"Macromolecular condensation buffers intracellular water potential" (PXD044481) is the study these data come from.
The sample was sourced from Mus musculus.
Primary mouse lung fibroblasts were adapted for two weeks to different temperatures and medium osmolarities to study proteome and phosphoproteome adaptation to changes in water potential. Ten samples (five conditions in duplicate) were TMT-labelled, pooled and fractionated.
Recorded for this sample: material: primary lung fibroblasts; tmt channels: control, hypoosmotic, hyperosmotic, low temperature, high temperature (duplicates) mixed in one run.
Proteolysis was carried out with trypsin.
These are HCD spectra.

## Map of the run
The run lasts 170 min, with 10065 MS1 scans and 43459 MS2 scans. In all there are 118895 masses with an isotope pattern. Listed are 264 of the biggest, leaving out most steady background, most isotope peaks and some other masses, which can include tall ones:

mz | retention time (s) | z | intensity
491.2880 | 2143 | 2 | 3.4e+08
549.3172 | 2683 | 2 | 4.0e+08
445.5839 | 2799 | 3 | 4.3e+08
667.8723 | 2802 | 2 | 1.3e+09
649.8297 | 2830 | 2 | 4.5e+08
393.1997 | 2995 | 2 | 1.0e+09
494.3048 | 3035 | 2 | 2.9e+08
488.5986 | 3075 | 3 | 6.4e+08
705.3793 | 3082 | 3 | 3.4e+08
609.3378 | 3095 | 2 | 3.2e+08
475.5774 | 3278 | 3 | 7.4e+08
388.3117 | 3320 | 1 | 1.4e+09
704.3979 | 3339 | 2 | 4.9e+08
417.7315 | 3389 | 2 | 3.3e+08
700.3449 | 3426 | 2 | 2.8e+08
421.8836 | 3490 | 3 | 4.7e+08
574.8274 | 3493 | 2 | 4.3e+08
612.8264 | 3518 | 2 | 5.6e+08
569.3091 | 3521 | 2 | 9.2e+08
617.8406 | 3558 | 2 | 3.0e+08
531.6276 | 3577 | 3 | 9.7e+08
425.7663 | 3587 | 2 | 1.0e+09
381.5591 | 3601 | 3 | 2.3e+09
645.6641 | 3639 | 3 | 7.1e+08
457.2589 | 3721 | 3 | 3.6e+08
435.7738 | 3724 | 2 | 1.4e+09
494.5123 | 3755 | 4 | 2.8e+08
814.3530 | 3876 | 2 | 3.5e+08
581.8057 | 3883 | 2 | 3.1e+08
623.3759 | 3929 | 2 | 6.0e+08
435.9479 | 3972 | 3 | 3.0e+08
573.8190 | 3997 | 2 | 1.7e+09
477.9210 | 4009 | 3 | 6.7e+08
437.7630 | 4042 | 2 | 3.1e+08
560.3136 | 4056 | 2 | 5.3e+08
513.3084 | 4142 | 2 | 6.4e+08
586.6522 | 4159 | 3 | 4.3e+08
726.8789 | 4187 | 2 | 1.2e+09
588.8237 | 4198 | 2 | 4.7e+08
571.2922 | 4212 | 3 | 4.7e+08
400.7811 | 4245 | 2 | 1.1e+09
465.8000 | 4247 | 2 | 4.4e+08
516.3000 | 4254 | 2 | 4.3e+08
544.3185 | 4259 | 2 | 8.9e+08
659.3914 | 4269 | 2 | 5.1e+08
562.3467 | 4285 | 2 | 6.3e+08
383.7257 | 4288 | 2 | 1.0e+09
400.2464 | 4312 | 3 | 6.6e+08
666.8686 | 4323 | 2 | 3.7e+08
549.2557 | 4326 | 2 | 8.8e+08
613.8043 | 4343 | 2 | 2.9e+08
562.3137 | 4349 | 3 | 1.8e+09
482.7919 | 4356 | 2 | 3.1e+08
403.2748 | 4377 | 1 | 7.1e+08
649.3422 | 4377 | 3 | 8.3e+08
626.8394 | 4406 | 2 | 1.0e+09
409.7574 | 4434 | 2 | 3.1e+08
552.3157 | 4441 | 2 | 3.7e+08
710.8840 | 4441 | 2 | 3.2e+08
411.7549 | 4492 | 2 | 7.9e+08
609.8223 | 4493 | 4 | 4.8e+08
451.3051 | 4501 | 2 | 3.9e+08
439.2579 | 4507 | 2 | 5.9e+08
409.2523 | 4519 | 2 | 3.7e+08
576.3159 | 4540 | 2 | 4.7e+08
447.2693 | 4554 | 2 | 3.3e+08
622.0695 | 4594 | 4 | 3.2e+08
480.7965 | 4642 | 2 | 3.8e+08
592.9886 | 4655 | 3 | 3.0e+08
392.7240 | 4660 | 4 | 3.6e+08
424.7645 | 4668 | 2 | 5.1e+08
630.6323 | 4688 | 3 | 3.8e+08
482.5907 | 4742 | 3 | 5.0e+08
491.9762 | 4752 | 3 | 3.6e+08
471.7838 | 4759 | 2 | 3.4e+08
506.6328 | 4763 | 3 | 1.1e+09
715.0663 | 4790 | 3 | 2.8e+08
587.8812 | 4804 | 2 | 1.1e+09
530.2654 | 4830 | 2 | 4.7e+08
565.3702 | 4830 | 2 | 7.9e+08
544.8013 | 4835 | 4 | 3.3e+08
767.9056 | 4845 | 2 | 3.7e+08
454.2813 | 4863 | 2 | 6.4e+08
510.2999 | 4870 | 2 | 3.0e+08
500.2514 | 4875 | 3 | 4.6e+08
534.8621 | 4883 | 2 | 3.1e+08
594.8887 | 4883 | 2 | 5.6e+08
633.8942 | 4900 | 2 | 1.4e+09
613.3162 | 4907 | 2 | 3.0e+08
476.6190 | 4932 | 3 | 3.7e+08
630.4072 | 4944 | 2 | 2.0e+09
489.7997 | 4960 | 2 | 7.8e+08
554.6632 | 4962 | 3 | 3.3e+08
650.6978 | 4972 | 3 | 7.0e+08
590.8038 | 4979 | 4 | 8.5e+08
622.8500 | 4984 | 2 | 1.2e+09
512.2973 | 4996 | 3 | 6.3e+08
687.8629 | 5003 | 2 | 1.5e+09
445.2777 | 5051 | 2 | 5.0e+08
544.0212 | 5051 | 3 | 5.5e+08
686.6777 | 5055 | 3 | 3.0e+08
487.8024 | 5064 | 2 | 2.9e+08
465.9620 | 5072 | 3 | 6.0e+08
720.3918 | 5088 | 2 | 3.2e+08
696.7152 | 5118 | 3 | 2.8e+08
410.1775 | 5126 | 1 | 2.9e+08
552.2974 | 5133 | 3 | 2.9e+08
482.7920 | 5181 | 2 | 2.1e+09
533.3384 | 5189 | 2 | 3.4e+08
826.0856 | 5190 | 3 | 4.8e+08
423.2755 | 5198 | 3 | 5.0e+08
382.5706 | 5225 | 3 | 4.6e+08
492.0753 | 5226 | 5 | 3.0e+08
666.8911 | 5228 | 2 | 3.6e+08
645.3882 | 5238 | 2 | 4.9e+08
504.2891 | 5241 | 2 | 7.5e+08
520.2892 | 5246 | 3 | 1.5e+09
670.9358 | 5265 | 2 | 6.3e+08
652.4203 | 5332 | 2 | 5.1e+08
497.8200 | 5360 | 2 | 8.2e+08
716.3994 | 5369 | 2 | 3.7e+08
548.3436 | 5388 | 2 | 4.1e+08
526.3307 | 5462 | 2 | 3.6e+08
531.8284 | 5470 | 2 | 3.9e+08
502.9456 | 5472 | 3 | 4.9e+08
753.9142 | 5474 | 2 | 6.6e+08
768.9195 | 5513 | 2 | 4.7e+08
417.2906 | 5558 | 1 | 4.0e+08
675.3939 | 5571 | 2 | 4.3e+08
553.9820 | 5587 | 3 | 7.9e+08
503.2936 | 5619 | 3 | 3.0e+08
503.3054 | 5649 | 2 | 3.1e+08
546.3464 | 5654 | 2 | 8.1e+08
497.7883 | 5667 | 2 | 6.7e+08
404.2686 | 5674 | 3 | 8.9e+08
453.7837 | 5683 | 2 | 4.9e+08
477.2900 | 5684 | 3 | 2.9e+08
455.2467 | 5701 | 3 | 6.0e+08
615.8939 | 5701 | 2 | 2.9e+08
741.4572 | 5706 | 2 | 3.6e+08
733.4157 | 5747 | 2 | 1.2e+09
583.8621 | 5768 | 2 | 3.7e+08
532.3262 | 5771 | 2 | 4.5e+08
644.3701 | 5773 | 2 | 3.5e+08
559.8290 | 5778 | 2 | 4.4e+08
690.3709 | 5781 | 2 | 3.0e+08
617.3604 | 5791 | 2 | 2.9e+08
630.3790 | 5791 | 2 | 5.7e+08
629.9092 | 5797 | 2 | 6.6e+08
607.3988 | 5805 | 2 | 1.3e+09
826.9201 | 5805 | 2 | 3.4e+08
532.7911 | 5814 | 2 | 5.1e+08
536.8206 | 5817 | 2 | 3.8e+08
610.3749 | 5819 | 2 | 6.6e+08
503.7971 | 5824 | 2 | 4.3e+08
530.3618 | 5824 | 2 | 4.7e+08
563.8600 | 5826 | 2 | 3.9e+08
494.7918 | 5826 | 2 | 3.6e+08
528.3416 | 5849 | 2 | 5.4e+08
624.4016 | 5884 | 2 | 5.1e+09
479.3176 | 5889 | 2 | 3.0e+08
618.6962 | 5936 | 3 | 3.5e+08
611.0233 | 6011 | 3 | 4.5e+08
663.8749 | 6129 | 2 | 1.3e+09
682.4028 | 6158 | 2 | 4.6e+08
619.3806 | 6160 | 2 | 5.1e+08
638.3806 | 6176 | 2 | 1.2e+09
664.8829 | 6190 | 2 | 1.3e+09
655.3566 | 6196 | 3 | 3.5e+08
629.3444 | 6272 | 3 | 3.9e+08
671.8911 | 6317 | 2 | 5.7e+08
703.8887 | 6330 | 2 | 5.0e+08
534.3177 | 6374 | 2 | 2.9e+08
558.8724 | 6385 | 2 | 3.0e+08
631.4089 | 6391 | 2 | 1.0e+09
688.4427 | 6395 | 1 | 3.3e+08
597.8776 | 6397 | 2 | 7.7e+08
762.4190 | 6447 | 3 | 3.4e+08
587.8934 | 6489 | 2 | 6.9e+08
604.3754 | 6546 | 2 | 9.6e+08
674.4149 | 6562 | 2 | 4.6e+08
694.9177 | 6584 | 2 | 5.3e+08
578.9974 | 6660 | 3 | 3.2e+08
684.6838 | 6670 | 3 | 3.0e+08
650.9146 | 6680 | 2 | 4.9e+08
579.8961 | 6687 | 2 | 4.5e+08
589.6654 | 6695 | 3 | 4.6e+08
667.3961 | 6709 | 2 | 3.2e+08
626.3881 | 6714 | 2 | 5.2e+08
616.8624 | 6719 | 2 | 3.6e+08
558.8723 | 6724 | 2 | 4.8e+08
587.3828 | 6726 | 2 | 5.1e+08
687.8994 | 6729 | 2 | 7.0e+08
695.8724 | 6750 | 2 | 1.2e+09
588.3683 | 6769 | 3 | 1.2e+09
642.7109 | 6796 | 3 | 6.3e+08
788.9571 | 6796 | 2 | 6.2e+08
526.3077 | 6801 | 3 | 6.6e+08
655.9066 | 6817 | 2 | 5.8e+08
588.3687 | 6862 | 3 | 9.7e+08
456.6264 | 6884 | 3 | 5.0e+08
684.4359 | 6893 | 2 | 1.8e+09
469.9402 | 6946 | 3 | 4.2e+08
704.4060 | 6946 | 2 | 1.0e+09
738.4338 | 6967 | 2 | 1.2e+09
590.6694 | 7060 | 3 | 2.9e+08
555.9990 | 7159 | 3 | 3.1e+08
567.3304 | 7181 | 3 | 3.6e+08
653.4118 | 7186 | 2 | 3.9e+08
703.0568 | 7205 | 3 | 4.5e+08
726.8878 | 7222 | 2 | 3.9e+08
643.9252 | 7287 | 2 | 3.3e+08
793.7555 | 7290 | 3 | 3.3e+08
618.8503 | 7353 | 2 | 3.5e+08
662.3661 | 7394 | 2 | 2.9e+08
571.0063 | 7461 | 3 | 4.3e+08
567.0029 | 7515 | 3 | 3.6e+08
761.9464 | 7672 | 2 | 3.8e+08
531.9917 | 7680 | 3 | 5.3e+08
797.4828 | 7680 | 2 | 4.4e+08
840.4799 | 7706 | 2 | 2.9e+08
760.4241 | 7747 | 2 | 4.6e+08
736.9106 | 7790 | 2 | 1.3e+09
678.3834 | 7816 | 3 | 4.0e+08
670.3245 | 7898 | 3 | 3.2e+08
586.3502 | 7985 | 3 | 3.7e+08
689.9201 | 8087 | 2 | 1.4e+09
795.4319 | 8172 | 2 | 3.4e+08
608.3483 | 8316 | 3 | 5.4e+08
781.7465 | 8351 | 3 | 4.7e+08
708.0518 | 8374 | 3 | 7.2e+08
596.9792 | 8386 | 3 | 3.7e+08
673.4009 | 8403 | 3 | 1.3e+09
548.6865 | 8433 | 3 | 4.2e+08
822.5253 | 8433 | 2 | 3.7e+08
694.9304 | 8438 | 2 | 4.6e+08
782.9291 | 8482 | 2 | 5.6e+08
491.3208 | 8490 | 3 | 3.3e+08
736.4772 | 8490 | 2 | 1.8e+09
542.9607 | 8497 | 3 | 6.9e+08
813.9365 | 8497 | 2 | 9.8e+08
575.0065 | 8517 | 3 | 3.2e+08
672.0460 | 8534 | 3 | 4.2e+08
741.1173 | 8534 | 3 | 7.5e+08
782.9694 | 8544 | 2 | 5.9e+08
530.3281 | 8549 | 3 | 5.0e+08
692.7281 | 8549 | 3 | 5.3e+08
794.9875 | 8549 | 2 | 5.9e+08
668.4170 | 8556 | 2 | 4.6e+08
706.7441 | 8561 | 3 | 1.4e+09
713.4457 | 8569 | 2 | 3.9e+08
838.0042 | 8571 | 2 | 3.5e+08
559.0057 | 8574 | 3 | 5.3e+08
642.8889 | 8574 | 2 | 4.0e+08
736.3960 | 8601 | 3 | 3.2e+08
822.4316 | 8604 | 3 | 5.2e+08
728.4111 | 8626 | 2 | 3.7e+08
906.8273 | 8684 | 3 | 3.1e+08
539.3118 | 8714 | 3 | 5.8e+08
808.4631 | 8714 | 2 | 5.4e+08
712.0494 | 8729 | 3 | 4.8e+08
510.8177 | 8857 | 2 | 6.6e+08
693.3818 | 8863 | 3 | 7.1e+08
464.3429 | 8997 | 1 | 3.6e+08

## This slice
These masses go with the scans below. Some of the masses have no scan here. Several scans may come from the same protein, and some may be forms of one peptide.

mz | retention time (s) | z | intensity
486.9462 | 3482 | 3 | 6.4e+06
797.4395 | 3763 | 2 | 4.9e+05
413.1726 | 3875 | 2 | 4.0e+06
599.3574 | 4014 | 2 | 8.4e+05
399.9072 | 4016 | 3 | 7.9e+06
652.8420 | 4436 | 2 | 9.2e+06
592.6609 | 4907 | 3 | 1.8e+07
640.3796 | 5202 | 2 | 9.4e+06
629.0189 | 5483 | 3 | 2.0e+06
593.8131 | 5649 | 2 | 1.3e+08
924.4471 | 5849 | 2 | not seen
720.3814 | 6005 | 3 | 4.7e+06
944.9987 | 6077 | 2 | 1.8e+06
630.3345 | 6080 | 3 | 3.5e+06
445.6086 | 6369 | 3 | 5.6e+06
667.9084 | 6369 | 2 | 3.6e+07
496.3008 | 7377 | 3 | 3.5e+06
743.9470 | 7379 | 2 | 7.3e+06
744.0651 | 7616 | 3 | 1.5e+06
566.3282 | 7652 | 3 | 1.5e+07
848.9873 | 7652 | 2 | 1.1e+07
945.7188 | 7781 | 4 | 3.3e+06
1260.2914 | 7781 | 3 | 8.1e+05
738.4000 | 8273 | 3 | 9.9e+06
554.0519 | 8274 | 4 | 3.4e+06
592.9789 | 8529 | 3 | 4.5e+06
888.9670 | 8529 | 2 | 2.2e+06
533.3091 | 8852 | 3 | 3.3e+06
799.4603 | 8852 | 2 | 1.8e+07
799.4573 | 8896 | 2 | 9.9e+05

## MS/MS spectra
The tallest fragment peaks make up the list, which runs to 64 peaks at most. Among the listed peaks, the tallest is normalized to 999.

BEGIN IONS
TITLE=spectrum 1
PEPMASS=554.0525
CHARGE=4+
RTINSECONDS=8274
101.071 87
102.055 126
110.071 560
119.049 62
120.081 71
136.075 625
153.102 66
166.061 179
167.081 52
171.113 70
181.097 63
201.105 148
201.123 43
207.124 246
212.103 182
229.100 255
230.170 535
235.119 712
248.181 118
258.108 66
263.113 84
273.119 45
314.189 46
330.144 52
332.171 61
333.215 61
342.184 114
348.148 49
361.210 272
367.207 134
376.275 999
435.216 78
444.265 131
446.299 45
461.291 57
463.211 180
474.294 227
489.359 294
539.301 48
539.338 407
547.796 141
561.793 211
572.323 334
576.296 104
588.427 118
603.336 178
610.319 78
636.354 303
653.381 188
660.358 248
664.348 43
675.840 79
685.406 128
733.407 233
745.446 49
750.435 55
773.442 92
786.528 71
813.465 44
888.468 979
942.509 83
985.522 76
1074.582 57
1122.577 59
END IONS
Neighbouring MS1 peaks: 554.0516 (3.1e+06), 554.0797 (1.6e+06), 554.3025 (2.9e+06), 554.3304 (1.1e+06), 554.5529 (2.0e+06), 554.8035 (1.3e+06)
Likeliest peptide: [TMT6plex]-MLEGLDPHPMLPNYK[TMT6plex] [99%]
Protein: DNA topoisomerase 2-beta (Top2b, Q64511)
Peak annotations:
102.055  imm(E)
110.071  imm(H)
136.075  imm(Y)
171.113  internal GL
201.105  internal PM-28
207.124  internal PH-28
212.103  internal PN
229.100  internal PM
230.170  cleaved tag
235.119  internal PH
332.171  internal PHP
333.215  a1
342.184  internal PML
361.210  b1
367.207  y4-17(2+)
376.275  y1
446.299  a2
463.211  internal PHPM
474.294  b2
539.338  y2
561.793  b8(2+)
576.296  internal PHPML
603.336  b3
610.319  b9(2+)
636.354  y3-17
653.381  y3
660.358  b4
675.840  b10(2+)
733.407  y4-17
745.446  a5
750.435  y4
773.442  b5
888.468  b6
985.522  b7
1074.582  y7-17
1122.577  b8
Looks chimeric with: [TMT6plex]-VDQIQEIVTGNPTVIK[TMT6plex] (4+, m/z 553.83): b2 444.265, y2 489.359, b3 572.323, y3 588.427, b4 685.406, y5 786.528, b5 813.465, b6 942.509

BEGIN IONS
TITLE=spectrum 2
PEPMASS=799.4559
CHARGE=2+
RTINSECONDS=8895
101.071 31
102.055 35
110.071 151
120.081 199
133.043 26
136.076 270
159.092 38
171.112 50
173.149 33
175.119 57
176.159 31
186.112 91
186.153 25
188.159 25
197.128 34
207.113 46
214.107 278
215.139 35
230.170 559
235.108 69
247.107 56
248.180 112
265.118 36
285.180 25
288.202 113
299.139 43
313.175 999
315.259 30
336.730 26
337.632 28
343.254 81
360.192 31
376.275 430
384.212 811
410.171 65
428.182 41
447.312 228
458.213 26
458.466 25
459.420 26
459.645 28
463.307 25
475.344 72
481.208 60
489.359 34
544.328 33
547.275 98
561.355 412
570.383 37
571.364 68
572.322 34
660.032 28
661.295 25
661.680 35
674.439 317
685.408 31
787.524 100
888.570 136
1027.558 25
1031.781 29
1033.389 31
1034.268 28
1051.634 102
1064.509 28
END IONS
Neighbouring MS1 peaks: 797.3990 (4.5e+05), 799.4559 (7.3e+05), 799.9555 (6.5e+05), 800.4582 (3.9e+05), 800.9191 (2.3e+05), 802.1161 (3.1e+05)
Likeliest peptide: [TMT6plex]-LLDLVEPWDLR [40%]; or anything else [60%]
Protein: Maestro heat-like repeat-containing protein family member 1 (Mroh1, E0CZ22), if the peptide is right
Peak annotations:
102.055  imm(E)
159.092  imm(W)
175.119  y1
230.170  cleaved tag
288.202  y2
315.259  a1
343.254  b1
571.364  b3
1027.558  y8

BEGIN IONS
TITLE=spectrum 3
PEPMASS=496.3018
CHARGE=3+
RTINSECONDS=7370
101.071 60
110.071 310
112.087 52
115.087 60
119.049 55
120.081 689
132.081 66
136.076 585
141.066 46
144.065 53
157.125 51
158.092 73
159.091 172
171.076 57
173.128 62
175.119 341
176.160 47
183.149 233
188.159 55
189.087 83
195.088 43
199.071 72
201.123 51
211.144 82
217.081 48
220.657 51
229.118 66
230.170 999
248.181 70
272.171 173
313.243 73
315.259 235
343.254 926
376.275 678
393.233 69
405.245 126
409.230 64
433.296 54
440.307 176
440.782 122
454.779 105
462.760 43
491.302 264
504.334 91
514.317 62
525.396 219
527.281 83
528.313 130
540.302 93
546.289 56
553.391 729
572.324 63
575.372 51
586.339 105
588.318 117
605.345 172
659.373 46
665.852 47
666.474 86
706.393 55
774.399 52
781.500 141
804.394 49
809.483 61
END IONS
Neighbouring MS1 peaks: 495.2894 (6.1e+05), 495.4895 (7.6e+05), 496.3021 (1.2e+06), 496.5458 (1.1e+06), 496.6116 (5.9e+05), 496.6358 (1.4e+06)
Likeliest peptide: [TMT6plex]-LPLLDTNDK[TMT6plex] [99%]
Protein: Maestro heat-like repeat-containing protein family member 1 (Mroh1, E0CZ22)
Peak annotations:
230.170  cleaved tag
315.259  a1
343.254  b1
376.275  y1
440.307  b2
491.302  y2
525.396  a3
540.302  internal PLLDT
553.391  b3
588.318  y3-17
605.345  y3
666.474  b4
706.393  y4
781.500  b5
804.394  y5-17

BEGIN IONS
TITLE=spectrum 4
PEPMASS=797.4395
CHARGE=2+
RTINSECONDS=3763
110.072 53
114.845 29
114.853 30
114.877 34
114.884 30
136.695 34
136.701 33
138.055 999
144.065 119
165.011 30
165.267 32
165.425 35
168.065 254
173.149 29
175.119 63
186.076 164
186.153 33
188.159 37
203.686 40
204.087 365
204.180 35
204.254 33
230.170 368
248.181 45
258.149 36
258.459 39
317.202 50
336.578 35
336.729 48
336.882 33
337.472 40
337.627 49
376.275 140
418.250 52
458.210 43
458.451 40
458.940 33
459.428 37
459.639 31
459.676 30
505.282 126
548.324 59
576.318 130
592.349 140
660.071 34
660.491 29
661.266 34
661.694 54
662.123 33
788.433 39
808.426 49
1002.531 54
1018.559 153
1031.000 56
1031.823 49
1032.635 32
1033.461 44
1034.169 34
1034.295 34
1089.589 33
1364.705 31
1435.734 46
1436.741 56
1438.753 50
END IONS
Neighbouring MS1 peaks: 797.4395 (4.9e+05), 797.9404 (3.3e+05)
Likeliest peptide: [TMT6plex]-STSAPLTDSEK[TMT6plex] [99%]
Protein: Rho GTPase-activating protein 32 (Arhgap32, Q811P8)
Peak annotations:
230.170  cleaved tag
317.202  b1
376.275  y1
418.250  b2
505.282  b3
548.324  a4
576.318  b4
592.349  y3
788.433  prec-18(2+)
808.426  y5
1002.531  b8
1018.559  y7
1089.589  y8

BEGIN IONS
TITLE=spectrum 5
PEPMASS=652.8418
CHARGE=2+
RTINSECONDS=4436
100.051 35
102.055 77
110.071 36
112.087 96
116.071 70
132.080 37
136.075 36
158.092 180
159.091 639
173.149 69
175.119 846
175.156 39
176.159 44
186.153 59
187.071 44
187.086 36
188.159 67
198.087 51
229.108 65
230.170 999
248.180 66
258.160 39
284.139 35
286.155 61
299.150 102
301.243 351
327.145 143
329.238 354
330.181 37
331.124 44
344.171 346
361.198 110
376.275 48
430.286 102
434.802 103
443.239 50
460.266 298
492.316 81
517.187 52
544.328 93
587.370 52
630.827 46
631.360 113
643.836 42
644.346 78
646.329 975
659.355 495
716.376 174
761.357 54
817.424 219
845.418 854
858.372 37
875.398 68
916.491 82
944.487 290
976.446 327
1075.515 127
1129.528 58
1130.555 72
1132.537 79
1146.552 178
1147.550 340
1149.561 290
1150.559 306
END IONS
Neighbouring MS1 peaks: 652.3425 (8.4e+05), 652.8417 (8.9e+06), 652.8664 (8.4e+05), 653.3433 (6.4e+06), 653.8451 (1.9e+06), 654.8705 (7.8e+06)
Likeliest peptide: [TMT6plex]-VTNDGEVWR [99%]
Protein: Tetratricopeptide repeat protein 27 (Ttc27, Q8CD92)
Peak annotations:
102.055  imm(E)
112.087  imm(R-17)
158.092  y1-17
159.091  imm(W)
175.119  y1
187.071  internal GE
230.170  cleaved tag
286.155  y4-18(2+)
301.243  a1
329.238  b1
331.124  internal TND
344.171  y2-17
361.198  y2
430.286  b2
443.239  y3-17
460.266  y3
544.328  b3
631.360  a4
643.836  prec-18(2+)
646.329  y5
659.355  b4
716.376  b5
761.357  y6
817.424  a6
845.418  b6
858.372  y7-17
875.398  y7
916.491  a7
944.487  b7
976.446  y8
1130.555  b8

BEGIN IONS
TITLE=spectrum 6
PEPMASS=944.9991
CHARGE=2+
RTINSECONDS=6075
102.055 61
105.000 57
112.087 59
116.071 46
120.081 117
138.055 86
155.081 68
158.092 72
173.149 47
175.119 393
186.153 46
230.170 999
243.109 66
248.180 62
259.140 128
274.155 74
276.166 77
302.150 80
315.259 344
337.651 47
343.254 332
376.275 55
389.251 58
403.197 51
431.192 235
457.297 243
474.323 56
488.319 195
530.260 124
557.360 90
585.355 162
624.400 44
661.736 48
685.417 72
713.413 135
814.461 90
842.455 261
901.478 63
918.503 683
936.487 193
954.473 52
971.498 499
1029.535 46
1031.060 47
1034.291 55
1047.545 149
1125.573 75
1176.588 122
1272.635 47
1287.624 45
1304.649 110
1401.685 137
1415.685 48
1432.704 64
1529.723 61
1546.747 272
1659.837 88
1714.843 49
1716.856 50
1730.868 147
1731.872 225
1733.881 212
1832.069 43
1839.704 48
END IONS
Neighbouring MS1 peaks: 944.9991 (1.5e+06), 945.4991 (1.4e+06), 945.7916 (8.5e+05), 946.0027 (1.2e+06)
Likeliest peptide: [TMT6plex]-INQQEEPGFEVITR [99%]
Protein: TBC1 domain family member 15 (Tbc1d15, Q9CXF4)
Peak annotations:
102.055  imm(E)
112.087  imm(R-17)
120.081  imm(F)
155.081  internal PG
158.092  y1-17
175.119  y1
230.170  cleaved tag
243.109  internal NQ
259.140  y2-17
276.166  y2
302.150  internal PGF
315.259  a1
343.254  b1
389.251  y3
431.192  internal EPGF
457.297  b2
488.319  y4
530.260  internal PGFEV
557.360  a3
585.355  b3
685.417  a4
713.413  b4
814.461  a5
842.455  b5
901.478  y8-17
918.503  y8
936.487  prec-17(2+)
954.473  b6-17
971.498  b6
1029.535  y9-18
1047.545  y9
1125.573  b8
1176.588  y10
1272.635  b9
1287.624  y11-17
1304.649  y11
1401.685  b10
1415.685  y12-17
1432.704  y12
1529.723  y13-17
1546.747  y13

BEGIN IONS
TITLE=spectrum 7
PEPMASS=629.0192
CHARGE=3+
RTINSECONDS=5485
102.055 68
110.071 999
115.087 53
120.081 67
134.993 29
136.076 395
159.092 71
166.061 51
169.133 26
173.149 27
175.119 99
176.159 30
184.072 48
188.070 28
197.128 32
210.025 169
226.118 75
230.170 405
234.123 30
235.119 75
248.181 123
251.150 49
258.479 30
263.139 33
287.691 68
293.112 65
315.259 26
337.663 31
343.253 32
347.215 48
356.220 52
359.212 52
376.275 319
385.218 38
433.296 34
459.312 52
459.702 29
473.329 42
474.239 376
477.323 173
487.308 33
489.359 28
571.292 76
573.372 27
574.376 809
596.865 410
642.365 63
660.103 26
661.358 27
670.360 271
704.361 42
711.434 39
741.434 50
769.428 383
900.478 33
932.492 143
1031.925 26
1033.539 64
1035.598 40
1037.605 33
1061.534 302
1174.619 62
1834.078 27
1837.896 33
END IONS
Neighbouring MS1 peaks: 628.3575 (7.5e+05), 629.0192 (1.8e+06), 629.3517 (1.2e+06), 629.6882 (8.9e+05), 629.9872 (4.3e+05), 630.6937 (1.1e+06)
Likeliest peptide: [TMT6plex]-EDPVVYEIHPTK[TMT6plex] [99%]
Protein: Hepatocyte growth factor receptor (Met, P16056)
Peak annotations:
102.055  imm(E)
110.071  imm(H)
136.076  imm(Y)
169.133  internal PV-28
197.128  internal PV
230.170  cleaved tag
235.119  internal HP
251.150  internal IH
263.139  internal VY
287.691  y3(2+)
293.112  internal YE
347.215  y4-18(2+)
356.220  y4(2+)
359.212  b1
376.275  y1
459.312  y2-18
474.239  b2
477.323  y2
571.292  b3
574.376  y3
642.365  a4
670.360  b4
711.434  y4
741.434  a5
769.428  b5
932.492  b6
1033.539  a7
1061.534  b7
1174.619  b8

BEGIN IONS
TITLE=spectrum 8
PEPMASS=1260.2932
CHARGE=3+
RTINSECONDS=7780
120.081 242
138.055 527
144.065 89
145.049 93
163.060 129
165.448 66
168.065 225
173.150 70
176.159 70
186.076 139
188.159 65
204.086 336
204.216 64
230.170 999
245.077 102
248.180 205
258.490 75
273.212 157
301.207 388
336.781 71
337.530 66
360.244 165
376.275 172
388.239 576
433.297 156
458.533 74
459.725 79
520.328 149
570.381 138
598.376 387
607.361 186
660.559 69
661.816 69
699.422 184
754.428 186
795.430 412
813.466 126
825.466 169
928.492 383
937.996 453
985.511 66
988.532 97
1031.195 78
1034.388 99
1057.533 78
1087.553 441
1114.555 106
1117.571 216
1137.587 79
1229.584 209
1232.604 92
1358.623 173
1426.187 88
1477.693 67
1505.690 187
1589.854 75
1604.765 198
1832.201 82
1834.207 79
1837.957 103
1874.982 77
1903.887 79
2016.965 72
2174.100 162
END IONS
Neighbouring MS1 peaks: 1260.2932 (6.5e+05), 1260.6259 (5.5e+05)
Likeliest peptide: [TMT6plex]-ASPITNDGEDEFVPSDGLDK[TMT6plex]DEYAFSSGK[TMT6plex] as its M+1 isotope [99%]
Protein: DNA topoisomerase 2-beta (Top2b, Q64511)
Peak annotations:
120.081  imm(F)
230.170  cleaved tag
245.077  internal ED
273.212  a1
301.207  b1
360.244  a2
376.275  y1
388.239  b2
433.297  y2
520.328  y3
570.381  a4
598.376  b4
607.361  y4
699.422  b5
754.428  y5
795.430  y10(2+)
813.466  b6
825.466  y6
928.492  b7
937.996  y13(2+)
985.511  b8
988.532  y7
1087.553  y16(2+)
1114.555  b9
1117.571  y8
1229.584  b10
1232.604  y9
1358.623  b11
1477.693  a12
1505.690  b12
1589.854  y10
1604.765  b13
1874.982  y13
1903.887  b16
2174.100  y16

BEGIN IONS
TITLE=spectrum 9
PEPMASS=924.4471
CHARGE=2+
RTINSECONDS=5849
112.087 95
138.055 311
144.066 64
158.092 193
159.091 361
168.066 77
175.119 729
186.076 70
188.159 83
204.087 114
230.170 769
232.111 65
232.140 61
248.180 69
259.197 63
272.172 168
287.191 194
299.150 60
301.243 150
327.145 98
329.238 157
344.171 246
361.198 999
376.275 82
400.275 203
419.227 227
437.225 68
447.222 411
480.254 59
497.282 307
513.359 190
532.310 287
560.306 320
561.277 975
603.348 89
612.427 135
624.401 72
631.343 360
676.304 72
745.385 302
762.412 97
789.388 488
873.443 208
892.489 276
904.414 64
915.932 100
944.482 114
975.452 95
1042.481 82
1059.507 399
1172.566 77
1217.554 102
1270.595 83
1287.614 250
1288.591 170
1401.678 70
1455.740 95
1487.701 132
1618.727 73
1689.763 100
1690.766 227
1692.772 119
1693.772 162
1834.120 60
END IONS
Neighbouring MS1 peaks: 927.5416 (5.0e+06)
Likeliest peptide: [TMT6plex]-GC[Carbamidomethyl]LANQADLDAEWR [99%]
Protein: Glypican-1 (Gpc1, Q9QZF2)
Peak annotations:
112.087  imm(R-17)
158.092  y1-17
159.091  imm(W)
175.119  y1
230.170  cleaved tag
259.197  a1
287.191  b1
344.171  y2-17
361.198  y2
419.227  a2
447.222  b2
532.310  a3
560.306  b3
561.277  y4
603.348  a4
631.343  b4
676.304  y5
745.385  b5
789.388  y6
873.443  b6
904.414  y7
915.932  prec-17(2+)
944.482  b7
975.452  y8
1042.481  b8-17
1059.507  b8
1217.554  y10
1270.595  b10-17
1287.614  b10
1288.591  y11
1401.678  y12
1487.701  b12

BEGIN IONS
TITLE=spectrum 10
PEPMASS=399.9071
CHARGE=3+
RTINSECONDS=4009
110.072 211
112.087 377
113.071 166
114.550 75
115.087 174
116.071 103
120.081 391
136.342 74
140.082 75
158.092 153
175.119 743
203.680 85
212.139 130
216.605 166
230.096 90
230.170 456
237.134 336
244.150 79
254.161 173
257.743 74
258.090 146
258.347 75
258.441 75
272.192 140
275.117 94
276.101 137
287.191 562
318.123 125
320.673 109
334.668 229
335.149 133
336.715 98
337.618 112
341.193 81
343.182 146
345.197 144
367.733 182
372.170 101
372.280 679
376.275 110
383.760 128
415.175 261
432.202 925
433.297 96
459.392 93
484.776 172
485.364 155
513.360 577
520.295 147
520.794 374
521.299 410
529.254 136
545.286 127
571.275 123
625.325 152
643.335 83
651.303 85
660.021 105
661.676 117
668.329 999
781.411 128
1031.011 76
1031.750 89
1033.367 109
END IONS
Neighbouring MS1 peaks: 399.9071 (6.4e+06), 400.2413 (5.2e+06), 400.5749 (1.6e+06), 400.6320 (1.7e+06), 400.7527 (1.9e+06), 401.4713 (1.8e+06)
Likeliest peptide: [TMT6plex]-GLLPRPC[Carbamidomethyl]R [98%]
Protein: Sphingosine kinase 1 (Sphk1, Q8CI15)
Peak annotations:
112.087  imm(R-17)
158.092  y1-17
175.119  y1
216.605  y3(2+)
230.096  internal PC[Carbamidomethyl]-28
230.170  cleaved tag
254.161  internal PR
258.090  internal PC[Carbamidomethyl]
287.191  b1
318.123  y2-17
334.668  y5-17(2+)
335.149  y2
343.182  y5(2+)
372.280  a2
383.760  b5(2+)
415.175  y3-17
432.202  y3
485.364  a3
513.360  b3
571.275  y4-17
668.329  y5-17
781.411  y6-17

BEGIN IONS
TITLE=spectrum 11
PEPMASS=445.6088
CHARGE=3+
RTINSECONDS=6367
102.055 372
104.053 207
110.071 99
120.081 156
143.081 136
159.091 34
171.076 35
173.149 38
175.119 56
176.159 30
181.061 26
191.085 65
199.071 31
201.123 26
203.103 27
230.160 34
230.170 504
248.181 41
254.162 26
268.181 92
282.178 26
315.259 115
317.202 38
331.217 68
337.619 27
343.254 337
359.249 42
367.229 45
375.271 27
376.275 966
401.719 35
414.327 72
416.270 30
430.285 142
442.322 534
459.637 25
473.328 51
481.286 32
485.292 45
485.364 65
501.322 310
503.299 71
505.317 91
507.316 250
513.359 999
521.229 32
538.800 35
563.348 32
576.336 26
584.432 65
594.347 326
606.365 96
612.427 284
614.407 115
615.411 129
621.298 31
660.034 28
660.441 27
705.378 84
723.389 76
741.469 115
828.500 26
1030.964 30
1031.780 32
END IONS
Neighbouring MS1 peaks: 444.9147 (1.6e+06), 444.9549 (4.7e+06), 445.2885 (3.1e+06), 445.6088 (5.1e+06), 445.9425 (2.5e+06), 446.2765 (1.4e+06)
Likeliest peptide: [TMT6plex]-LVAVESMK[TMT6plex] [99%]
Protein: TBC1 domain family member 15 (Tbc1d15, Q9CXF4)
Peak annotations:
102.055  imm(E)
104.053  imm(M)
230.170  cleaved tag
254.162  y2(2+)
315.259  a1
343.254  b1
359.249  y1-17
376.275  y1
414.327  a2
442.322  b2
485.364  a3
507.316  y2
513.359  b3
576.336  y3-18
584.432  a4
594.347  y3
612.427  b4
705.378  y4-18
723.389  y4
741.469  b5
828.500  b6

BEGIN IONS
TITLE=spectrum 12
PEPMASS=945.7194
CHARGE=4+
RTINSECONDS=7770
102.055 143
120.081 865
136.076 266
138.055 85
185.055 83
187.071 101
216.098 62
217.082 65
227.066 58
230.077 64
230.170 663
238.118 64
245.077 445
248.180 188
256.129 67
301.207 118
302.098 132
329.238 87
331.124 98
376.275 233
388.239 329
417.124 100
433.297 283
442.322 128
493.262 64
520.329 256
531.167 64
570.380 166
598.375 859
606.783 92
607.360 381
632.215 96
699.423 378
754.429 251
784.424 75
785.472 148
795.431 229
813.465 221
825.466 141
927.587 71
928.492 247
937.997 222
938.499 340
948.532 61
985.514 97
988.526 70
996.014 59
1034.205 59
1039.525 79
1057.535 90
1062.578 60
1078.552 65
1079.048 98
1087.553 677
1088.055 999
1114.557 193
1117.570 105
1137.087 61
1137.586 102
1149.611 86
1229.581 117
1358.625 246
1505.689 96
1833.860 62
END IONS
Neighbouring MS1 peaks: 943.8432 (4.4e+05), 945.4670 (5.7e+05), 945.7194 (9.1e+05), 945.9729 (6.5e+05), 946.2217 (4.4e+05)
Likeliest peptide: [TMT6plex]-ASPITNDGEDEFVPSDGLDK[TMT6plex]DEYAFSSGK[TMT6plex] as its M+2 isotope [99%]
Protein: DNA topoisomerase 2-beta (Top2b, Q64511)
Peak annotations:
102.055  imm(E)
120.081  imm(F)
136.076  imm(Y)
187.071  internal GE
216.098  internal TN
217.082  internal ED-28
227.066  internal ED-18
230.077  internal ND
230.170  cleaved tag
245.077  internal ED
301.207  b1
302.098  internal DGE
331.124  internal TND
376.275  y1
388.239  b2
417.124  internal DGED
433.297  y2
520.329  y3
570.380  a4
598.375  b4
607.360  y4
699.423  b5
754.429  y5
785.472  a6
795.431  y10(2+)
813.465  b6
825.466  y6
928.492  b7
937.997  y13(2+)
938.499  y13(2+) M+1
985.514  b8
988.526  y7
1078.552  y16-18(2+)
1079.048  y16-17(2+)
1087.553  y16(2+)
1088.055  y16(2+) M+1
1114.557  b9
1117.570  y8
1137.087  y17(2+)
1137.586  y17(2+) M+1
1229.581  b10
1358.625  b11
1505.689  b12

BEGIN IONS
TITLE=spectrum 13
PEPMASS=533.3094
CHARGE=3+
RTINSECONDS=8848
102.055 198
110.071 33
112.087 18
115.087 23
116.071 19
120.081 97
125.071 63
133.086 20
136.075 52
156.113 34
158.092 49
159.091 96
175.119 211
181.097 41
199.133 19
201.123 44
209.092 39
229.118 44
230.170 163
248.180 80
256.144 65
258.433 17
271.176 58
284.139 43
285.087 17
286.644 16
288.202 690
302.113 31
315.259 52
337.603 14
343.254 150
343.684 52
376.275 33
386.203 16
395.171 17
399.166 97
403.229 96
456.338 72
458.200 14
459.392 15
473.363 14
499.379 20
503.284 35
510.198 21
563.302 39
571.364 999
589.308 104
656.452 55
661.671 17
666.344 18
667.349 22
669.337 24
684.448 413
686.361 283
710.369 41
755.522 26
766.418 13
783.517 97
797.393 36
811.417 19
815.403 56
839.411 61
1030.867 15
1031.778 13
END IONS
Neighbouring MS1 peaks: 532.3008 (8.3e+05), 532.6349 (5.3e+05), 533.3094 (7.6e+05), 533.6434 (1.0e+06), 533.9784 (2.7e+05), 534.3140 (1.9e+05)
Likeliest peptide: [TMT6plex]-LLDLVEPWDLR [99%]
Protein: Maestro heat-like repeat-containing protein family member 1 (Mroh1, E0CZ22)
Peak annotations:
102.055  imm(E)
112.087  imm(R-17)
158.092  y1-17
159.091  imm(W)
175.119  y1
201.123  internal LD-28
229.118  internal LD
230.170  cleaved tag
256.144  internal PW-28
271.176  y2-17
284.139  internal PW
286.644  y4-17(2+)
288.202  y2
302.113  internal WD
315.259  a1
343.254  b1
343.684  y5(2+)
386.203  y3-17
399.166  internal PWD
403.229  y3
456.338  b2
571.364  b3
589.308  y4
656.452  a4
669.337  y5-17
684.448  b4
686.361  y5
755.522  a5
783.517  b5
797.393  y6-18
815.403  y6

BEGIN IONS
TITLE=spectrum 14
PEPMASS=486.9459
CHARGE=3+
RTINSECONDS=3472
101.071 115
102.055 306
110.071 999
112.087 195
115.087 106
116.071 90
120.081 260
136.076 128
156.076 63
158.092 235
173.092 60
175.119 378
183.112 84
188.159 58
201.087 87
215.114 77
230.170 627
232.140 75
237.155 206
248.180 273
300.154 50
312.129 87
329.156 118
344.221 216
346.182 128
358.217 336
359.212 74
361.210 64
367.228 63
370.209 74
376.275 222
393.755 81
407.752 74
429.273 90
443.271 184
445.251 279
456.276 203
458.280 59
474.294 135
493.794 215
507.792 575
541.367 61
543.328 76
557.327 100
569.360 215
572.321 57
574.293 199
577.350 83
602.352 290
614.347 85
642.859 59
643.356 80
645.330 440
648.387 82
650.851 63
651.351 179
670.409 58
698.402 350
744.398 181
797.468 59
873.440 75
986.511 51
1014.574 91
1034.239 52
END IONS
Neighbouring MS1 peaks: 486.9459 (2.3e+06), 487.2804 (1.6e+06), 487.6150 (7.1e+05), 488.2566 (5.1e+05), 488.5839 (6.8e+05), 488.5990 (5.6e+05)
Likeliest peptide: [TMT6plex]-SRLEVAEVNGR [99%]
Protein: Calcium-binding and coiled-coil domain-containing protein 1 (Calcoco1, Q8CGU1)
Peak annotations:
102.055  imm(E)
112.087  imm(R-17)
158.092  y1-17
173.092  internal AE-28
175.119  y1
201.087  internal AE
215.114  y2-17
230.170  cleaved tag
232.140  y2
237.155  b2(2+)
300.154  internal EVA
329.156  y3-17
346.182  y3
358.217  b4(2+)
407.752  b5(2+)
443.271  b6(2+)
445.251  y4
456.276  b2-17
507.792  b7(2+)
557.327  b8(2+)
569.360  b3-17
574.293  y5
614.347  b9(2+)
642.859  b10(2+)
643.356  b10(2+) M+1
645.330  y6
698.402  b4-17
744.398  y7
797.468  b5-17
873.440  y8
1014.574  b7

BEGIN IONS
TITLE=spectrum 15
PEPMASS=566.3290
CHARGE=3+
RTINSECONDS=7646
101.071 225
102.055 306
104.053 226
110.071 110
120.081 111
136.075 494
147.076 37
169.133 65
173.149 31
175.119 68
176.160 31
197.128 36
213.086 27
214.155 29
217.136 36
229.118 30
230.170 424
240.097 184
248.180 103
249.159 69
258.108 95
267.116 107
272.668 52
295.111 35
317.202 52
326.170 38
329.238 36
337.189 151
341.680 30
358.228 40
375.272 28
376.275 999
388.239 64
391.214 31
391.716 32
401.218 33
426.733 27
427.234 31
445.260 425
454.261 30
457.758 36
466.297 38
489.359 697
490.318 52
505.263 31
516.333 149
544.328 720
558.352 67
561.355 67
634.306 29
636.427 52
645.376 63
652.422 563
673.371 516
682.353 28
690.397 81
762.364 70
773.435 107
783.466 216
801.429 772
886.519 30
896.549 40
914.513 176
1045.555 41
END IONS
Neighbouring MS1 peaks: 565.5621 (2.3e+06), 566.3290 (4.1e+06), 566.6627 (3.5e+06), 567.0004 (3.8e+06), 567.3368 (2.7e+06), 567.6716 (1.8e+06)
Likeliest peptide: [TMT6plex]-SAGVEQLMYIK[TMT6plex] [99%]
Protein: Protein FAM50A (Fam50a, Q9WV03)
Peak annotations:
101.071  imm(Q)
102.055  imm(E)
104.053  imm(M)
136.075  imm(Y)
229.118  internal VE
230.170  cleaved tag
240.097  internal EQ-18
258.108  internal EQ
267.116  internal MY-28
295.111  internal MY
317.202  b1
376.275  y1
388.239  b2
445.260  b3
489.359  y2
516.333  a4
544.328  b4
645.376  a5
652.422  y3
673.371  b5
773.435  a6
783.466  y4
801.429  b6
886.519  a7
896.549  y5
914.513  b7
1045.555  b8

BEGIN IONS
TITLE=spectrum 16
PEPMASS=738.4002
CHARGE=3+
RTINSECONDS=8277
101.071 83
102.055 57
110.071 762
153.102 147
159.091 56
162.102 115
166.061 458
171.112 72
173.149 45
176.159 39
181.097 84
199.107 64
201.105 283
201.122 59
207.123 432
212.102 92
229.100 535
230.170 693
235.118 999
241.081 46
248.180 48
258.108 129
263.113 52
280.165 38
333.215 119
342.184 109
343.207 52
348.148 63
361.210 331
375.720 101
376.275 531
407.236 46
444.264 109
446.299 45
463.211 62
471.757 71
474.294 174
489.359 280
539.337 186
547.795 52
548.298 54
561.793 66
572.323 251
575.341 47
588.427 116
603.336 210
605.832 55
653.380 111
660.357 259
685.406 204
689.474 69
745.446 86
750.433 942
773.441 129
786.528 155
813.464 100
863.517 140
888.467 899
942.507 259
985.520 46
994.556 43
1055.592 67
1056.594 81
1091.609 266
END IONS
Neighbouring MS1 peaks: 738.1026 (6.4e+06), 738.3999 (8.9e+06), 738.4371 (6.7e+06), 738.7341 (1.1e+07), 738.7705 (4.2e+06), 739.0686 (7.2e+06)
Same neutral mass as scan 1, in a different charge state and at about the same time. The peaks in common include scan 1's b5, b6, b7, b8(2+), y1, y2, y3 and y4.
Likeliest peptide: [TMT6plex]-MLEGLDPHPMLPNYK[TMT6plex] [99%]
Protein: DNA topoisomerase 2-beta (Top2b, Q64511)
Peak annotations:
102.055  imm(E)
110.071  imm(H)
171.112  internal GL
201.105  internal PM-28
207.123  internal PH-28
212.102  internal PN
229.100  internal PM
230.170  cleaved tag
235.118  internal PH
333.215  a1
342.184  internal PML
361.210  b1
375.720  y4(2+)
376.275  y1
446.299  a2
463.211  internal PHPM
474.294  b2
539.337  y2
561.793  b8(2+)
575.341  a3
603.336  b3
653.380  y3
660.357  b4
745.446  a5
750.433  y4
773.441  b5
863.517  y5
888.467  b6
985.520  b7
994.556  y6
1091.609  y7
Looks chimeric with: [TMT6plex]-VDQIQEIVTGNPTVIK[TMT6plex] (3+, m/z 738.10): b2 444.264, y2 489.359, b3 572.323, y3 588.427, b4 685.406, y4 689.474, y5 786.528, b5 813.464, b6 942.507, b7 1055.592

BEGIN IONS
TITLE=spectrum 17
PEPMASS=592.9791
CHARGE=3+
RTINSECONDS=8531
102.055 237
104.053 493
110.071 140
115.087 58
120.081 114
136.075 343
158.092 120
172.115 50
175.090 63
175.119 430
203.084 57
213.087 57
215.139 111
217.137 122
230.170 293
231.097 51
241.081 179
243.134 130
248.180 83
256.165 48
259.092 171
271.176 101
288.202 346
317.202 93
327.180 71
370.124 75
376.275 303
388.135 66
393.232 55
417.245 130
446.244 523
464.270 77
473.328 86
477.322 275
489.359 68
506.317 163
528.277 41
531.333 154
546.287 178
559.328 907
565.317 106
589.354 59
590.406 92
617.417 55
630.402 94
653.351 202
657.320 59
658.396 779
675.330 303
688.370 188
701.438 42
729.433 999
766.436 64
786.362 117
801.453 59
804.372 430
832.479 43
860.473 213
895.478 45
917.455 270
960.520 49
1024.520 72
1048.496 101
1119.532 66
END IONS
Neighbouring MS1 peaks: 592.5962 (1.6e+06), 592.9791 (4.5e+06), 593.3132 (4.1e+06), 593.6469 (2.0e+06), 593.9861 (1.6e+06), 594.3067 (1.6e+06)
Likeliest peptide: [TMT6plex]-SELVAMLEEEELR [99%]
Protein: ADP-ribosylation factor-like protein 1 (Arl1, P61211)
Peak annotations:
102.055  imm(E)
104.053  imm(M)
158.092  y1-17
175.090  internal AM-28
175.119  y1
203.084  internal AM
215.139  internal EL-28
230.170  cleaved tag
231.097  internal EE-28
241.081  internal EE-18
243.134  internal EL
259.092  internal EE
271.176  y2-17
288.202  y2
317.202  b1
370.124  internal EEE-18
388.135  internal EEE
417.245  y3
446.244  b2
528.277  y4-18
531.333  a3
546.287  y4
559.328  b3
630.402  a4
657.320  y5-18
658.396  b4
675.330  y5
701.438  a5
729.433  b5
786.362  y6-18
804.372  y6
832.479  a6
860.473  b6
917.455  y7
1048.496  y8
1119.532  y9

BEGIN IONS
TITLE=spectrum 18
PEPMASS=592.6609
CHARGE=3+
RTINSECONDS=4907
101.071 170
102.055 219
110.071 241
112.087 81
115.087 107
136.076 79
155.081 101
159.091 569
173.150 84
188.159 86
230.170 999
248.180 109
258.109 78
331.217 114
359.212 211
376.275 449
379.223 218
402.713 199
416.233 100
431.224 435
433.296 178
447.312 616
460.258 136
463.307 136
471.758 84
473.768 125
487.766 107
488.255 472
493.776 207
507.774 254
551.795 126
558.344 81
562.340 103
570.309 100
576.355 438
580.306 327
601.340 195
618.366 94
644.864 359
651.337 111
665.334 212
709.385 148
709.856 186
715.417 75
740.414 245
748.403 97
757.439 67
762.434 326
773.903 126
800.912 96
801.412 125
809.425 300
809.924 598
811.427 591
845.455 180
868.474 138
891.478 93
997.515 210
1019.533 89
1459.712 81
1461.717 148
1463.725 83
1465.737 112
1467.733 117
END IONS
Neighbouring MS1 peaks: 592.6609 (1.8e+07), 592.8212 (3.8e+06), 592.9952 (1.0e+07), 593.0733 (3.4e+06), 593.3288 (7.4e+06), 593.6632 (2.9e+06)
Likeliest peptide: [TMT6plex]-EELRQEWEAK[TMT6plex] [99%]
Protein: Protein FAM50A (Fam50a, Q9WV03) (or a close relative)
Peak annotations:
101.071  imm(Q)
102.055  imm(E)
112.087  imm(R-17)
159.091  imm(W)
230.170  cleaved tag
258.109  internal QE
331.217  a1
359.212  b1
376.275  y1
379.223  b4(2+)
447.312  y2
460.258  a2
488.255  b2
507.774  b6(2+)
558.344  y3-18
576.355  y3
601.340  b3
644.864  y8(2+)
665.334  b8(2+)
709.385  y9(2+)
740.414  b4-17
757.439  b4
762.434  y4
868.474  b5-17
891.478  y5
997.515  b6-17
1019.533  y6

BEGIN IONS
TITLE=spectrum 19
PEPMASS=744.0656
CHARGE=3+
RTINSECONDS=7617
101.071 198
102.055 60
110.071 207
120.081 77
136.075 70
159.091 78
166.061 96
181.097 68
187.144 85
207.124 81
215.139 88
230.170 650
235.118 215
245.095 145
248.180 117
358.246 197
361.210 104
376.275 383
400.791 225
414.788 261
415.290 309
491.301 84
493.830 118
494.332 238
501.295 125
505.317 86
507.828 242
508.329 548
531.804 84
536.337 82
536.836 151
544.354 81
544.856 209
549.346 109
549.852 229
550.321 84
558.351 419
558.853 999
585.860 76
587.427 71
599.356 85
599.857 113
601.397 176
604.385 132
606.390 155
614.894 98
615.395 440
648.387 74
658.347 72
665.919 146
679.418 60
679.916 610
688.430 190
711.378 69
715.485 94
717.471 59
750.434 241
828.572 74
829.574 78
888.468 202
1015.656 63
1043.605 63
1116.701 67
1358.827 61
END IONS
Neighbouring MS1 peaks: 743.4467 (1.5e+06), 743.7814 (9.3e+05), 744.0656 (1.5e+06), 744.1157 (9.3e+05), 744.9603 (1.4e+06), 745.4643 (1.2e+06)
Likeliest peptide: [TMT6plex]-MLEGLDPHPM[Oxidation]LPNYK[TMT6plex] as its M+1 isotope [25%]; or anything else [75%]
Protein: DNA topoisomerase 2-beta (Top2b, Q64511), if the peptide is right
Peak annotations:
102.055  imm(E)
110.071  imm(H)
136.075  imm(Y)
230.170  cleaved tag
361.210  b1
376.275  y1
750.434  y4
888.468  b6
1043.605  y7-64

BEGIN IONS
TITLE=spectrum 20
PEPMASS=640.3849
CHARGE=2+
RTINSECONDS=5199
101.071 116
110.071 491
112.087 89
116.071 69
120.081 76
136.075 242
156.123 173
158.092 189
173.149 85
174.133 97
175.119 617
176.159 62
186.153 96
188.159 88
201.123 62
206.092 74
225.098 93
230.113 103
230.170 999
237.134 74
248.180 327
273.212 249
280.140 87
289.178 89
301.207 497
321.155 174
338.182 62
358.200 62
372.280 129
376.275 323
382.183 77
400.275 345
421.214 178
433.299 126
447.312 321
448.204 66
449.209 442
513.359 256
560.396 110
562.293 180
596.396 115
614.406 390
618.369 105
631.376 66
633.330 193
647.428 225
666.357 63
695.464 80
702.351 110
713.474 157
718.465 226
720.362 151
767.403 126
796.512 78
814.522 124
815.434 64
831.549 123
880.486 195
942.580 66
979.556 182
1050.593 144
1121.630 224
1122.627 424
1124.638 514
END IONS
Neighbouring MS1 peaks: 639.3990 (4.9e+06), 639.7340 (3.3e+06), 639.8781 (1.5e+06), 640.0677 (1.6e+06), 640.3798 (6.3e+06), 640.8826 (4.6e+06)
Likeliest peptide: [TMT6plex]-AVLTVTQYR [90%]
Protein: Acyl-CoA dehydrogenase family member 11 (Acad11, Q80XL6)
Peak annotations:
101.071  imm(Q)
112.087  imm(R-17)
136.075  imm(Y)
158.092  y1-17
175.119  y1
230.170  cleaved tag
273.212  a1
301.207  b1
321.155  y2-17
338.182  y2
372.280  a2
400.275  b2
449.209  y3-17
513.359  b3
596.396  b4-18
614.406  b4
631.376  prec-18(2+)
666.357  y5
695.464  b5-18
713.474  b5
767.403  y6
796.512  b6-18
814.522  b6
880.486  y7
942.580  b7
979.556  y8

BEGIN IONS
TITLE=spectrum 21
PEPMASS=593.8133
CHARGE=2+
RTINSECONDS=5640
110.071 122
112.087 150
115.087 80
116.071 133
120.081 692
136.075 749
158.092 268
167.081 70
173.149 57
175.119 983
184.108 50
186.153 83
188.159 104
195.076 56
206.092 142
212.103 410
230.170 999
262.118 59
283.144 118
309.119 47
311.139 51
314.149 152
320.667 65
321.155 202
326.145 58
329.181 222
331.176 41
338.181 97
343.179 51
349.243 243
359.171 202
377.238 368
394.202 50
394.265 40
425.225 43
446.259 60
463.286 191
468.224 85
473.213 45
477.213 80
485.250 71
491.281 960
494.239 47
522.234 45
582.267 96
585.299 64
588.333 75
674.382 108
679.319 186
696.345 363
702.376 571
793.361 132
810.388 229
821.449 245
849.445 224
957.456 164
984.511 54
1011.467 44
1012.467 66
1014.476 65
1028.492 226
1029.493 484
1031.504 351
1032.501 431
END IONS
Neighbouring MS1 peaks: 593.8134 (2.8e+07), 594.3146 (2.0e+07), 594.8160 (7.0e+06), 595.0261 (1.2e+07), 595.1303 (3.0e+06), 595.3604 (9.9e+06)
Likeliest peptide: [TMT6plex]-FNPNFYR [99%]
Protein: Ubiquitin-conjugating enzyme E2 Z (Ube2z, Q3UE37)
Peak annotations:
112.087  imm(R-17)
120.081  imm(F)
136.075  imm(Y)
158.092  y1-17
175.119  y1
184.108  internal NP-28
212.103  internal NP
230.170  cleaved tag
262.118  internal NF
283.144  internal FY-28
311.139  internal FY
321.155  y2-17
326.145  internal NPN
338.181  y2
349.243  a1
359.171  internal PNF
377.238  b1
463.286  a2
468.224  y3-17
473.213  internal NPNF
485.250  y3
491.281  b2
522.234  internal PNFY
582.267  y4-17
585.299  prec-17(2+)
588.333  b3
674.382  a4
679.319  y5-17
696.345  y5
702.376  b4
793.361  y6-17
810.388  y6
821.449  a5
849.445  b5

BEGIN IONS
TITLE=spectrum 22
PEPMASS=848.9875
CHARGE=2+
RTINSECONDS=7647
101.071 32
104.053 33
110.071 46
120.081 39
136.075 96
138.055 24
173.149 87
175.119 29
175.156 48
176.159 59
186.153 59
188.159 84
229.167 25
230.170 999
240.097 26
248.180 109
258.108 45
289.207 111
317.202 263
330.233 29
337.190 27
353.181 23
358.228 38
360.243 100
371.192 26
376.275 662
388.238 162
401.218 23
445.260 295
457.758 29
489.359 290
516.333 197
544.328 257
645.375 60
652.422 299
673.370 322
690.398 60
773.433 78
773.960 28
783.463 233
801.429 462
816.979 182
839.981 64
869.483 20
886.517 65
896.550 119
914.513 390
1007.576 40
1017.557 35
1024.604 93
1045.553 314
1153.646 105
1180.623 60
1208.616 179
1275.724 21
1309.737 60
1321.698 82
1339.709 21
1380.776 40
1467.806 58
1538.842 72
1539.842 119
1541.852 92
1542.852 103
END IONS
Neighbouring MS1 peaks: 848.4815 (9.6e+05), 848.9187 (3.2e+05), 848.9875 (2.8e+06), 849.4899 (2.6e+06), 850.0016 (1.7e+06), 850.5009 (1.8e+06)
Same neutral mass as scan 15, in a different charge state and at about the same time. Recurring here: that scan's b6, b7, b8, y1, y2, y3, y4 and y5.
Likeliest peptide: [TMT6plex]-SAGVEQLMYIK[TMT6plex] [99%]
Protein: Protein FAM50A (Fam50a, Q9WV03)
Peak annotations:
101.071  imm(Q)
104.053  imm(M)
136.075  imm(Y)
230.170  cleaved tag
240.097  internal EQ-18
258.108  internal EQ
289.207  a1
317.202  b1
353.181  internal EQL-18
360.243  a2
371.192  internal EQL
376.275  y1
388.238  b2
445.260  b3
489.359  y2
516.333  a4
544.328  b4
645.375  a5
652.422  y3
673.370  b5
773.433  a6
783.463  y4
801.429  b6
839.981  prec-18(2+)
886.517  a7
896.550  y5
914.513  b7
1007.576  y6-17
1017.557  a8
1024.604  y6
1045.553  b8
1153.646  y7
1180.623  a9
1208.616  b9
1309.737  y9
1321.698  b10
1380.776  y10

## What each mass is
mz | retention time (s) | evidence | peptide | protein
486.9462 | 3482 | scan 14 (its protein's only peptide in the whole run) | [TMT6plex]-SRLEVAEVNGR | Calcoco1 (rests on one peptide)
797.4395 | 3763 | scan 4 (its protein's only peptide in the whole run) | [TMT6plex]-STSAPLTDSEK[TMT6plex] | Arhgap32 (rests on one peptide)
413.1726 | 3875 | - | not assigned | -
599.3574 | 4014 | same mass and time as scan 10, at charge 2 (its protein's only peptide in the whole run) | [TMT6plex]-GLLPRPC[Carbamidomethyl]R | Sphk1 (rests on one peptide)
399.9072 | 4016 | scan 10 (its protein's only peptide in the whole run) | [TMT6plex]-GLLPRPC[Carbamidomethyl]R | Sphk1 (rests on one peptide)
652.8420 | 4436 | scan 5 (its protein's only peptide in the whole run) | [TMT6plex]-VTNDGEVWR | Ttc27 (rests on one peptide)
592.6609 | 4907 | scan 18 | [TMT6plex]-EELRQEWEAK[TMT6plex] | Fam50a (or a close relative)
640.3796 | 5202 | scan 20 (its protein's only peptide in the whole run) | [TMT6plex]-AVLTVTQYR | Acad11 (rests on one peptide)
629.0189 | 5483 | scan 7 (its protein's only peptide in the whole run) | [TMT6plex]-EDPVVYEIHPTK[TMT6plex] | Met (rests on one peptide)
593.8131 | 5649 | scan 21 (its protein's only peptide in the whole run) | [TMT6plex]-FNPNFYR | Ube2z (rests on one peptide)
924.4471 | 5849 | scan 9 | [TMT6plex]-GC[Carbamidomethyl]LANQADLDAEWR | Gpc1
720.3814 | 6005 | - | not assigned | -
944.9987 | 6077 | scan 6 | [TMT6plex]-INQQEEPGFEVITR | Tbc1d15
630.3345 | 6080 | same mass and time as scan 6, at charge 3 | [TMT6plex]-INQQEEPGFEVITR | Tbc1d15
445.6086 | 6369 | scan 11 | [TMT6plex]-LVAVESMK[TMT6plex] | Tbc1d15
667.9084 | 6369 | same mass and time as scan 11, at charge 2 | [TMT6plex]-LVAVESMK[TMT6plex] | Tbc1d15
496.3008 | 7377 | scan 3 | [TMT6plex]-LPLLDTNDK[TMT6plex] | Mroh1
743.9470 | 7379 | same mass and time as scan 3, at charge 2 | [TMT6plex]-LPLLDTNDK[TMT6plex] | Mroh1
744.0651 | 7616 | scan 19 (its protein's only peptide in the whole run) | [TMT6plex]-MLEGLDPHPM[Oxidation]LPNYK[TMT6plex] as its M+1 isotope (only a guess) | Top2b, if the peptide is right (rests on one peptide)
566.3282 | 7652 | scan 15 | [TMT6plex]-SAGVEQLMYIK[TMT6plex] | Fam50a
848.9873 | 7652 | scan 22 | [TMT6plex]-SAGVEQLMYIK[TMT6plex] | Fam50a
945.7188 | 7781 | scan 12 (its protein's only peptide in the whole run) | [TMT6plex]-ASPITNDGEDEFVPSDGLDK[TMT6plex]DEYAFSSGK[TMT6plex] as its M+2 isotope | Top2b (rests on one peptide)
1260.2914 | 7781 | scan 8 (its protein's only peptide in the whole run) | [TMT6plex]-ASPITNDGEDEFVPSDGLDK[TMT6plex]DEYAFSSGK[TMT6plex] as its M+1 isotope | Top2b (rests on one peptide)
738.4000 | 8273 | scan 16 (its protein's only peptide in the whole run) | [TMT6plex]-MLEGLDPHPMLPNYK[TMT6plex] | Top2b (rests on one peptide)
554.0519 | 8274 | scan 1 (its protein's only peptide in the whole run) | [TMT6plex]-MLEGLDPHPMLPNYK[TMT6plex] | Top2b (rests on one peptide)
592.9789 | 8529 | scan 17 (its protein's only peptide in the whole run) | [TMT6plex]-SELVAMLEEEELR | Arl1 (rests on one peptide)
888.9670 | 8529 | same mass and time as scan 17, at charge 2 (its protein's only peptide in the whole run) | [TMT6plex]-SELVAMLEEEELR | Arl1 (rests on one peptide)
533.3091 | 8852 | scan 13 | [TMT6plex]-LLDLVEPWDLR | Mroh1
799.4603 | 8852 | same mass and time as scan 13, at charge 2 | [TMT6plex]-LLDLVEPWDLR | Mroh1
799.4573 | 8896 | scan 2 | [TMT6plex]-LLDLVEPWDLR (only a guess) | Mroh1, if the peptide is right

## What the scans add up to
- Scans 1, 8, 12 and 16: 2 peptides of DNA topoisomerase 2-beta (Top2b, Q64511). These scans cover residues 888-902 and 1386-1414 of its 1612 residues. Scan 19 may belong here too.
- Scans 3 and 13: 2 peptides of Maestro heat-like repeat-containing protein family member 1 (Mroh1, E0CZ22). These scans cover residues 397-405 and 1433-1443 of its 1640 residues. Scan 2 may belong here too.
- Scans 6 and 11: 2 peptides of TBC1 domain family member 15 (Tbc1d15, Q9CXF4). These scans cover residues 272-285 and 315-322 of its 671 residues.
- Scans 15, 18 and 22: 2 peptides of Protein FAM50A (Fam50a, Q9WV03). These scans cover residues 181-190 and 243-253 of its 339 residues. 1 of the peptides could also come from a close relative.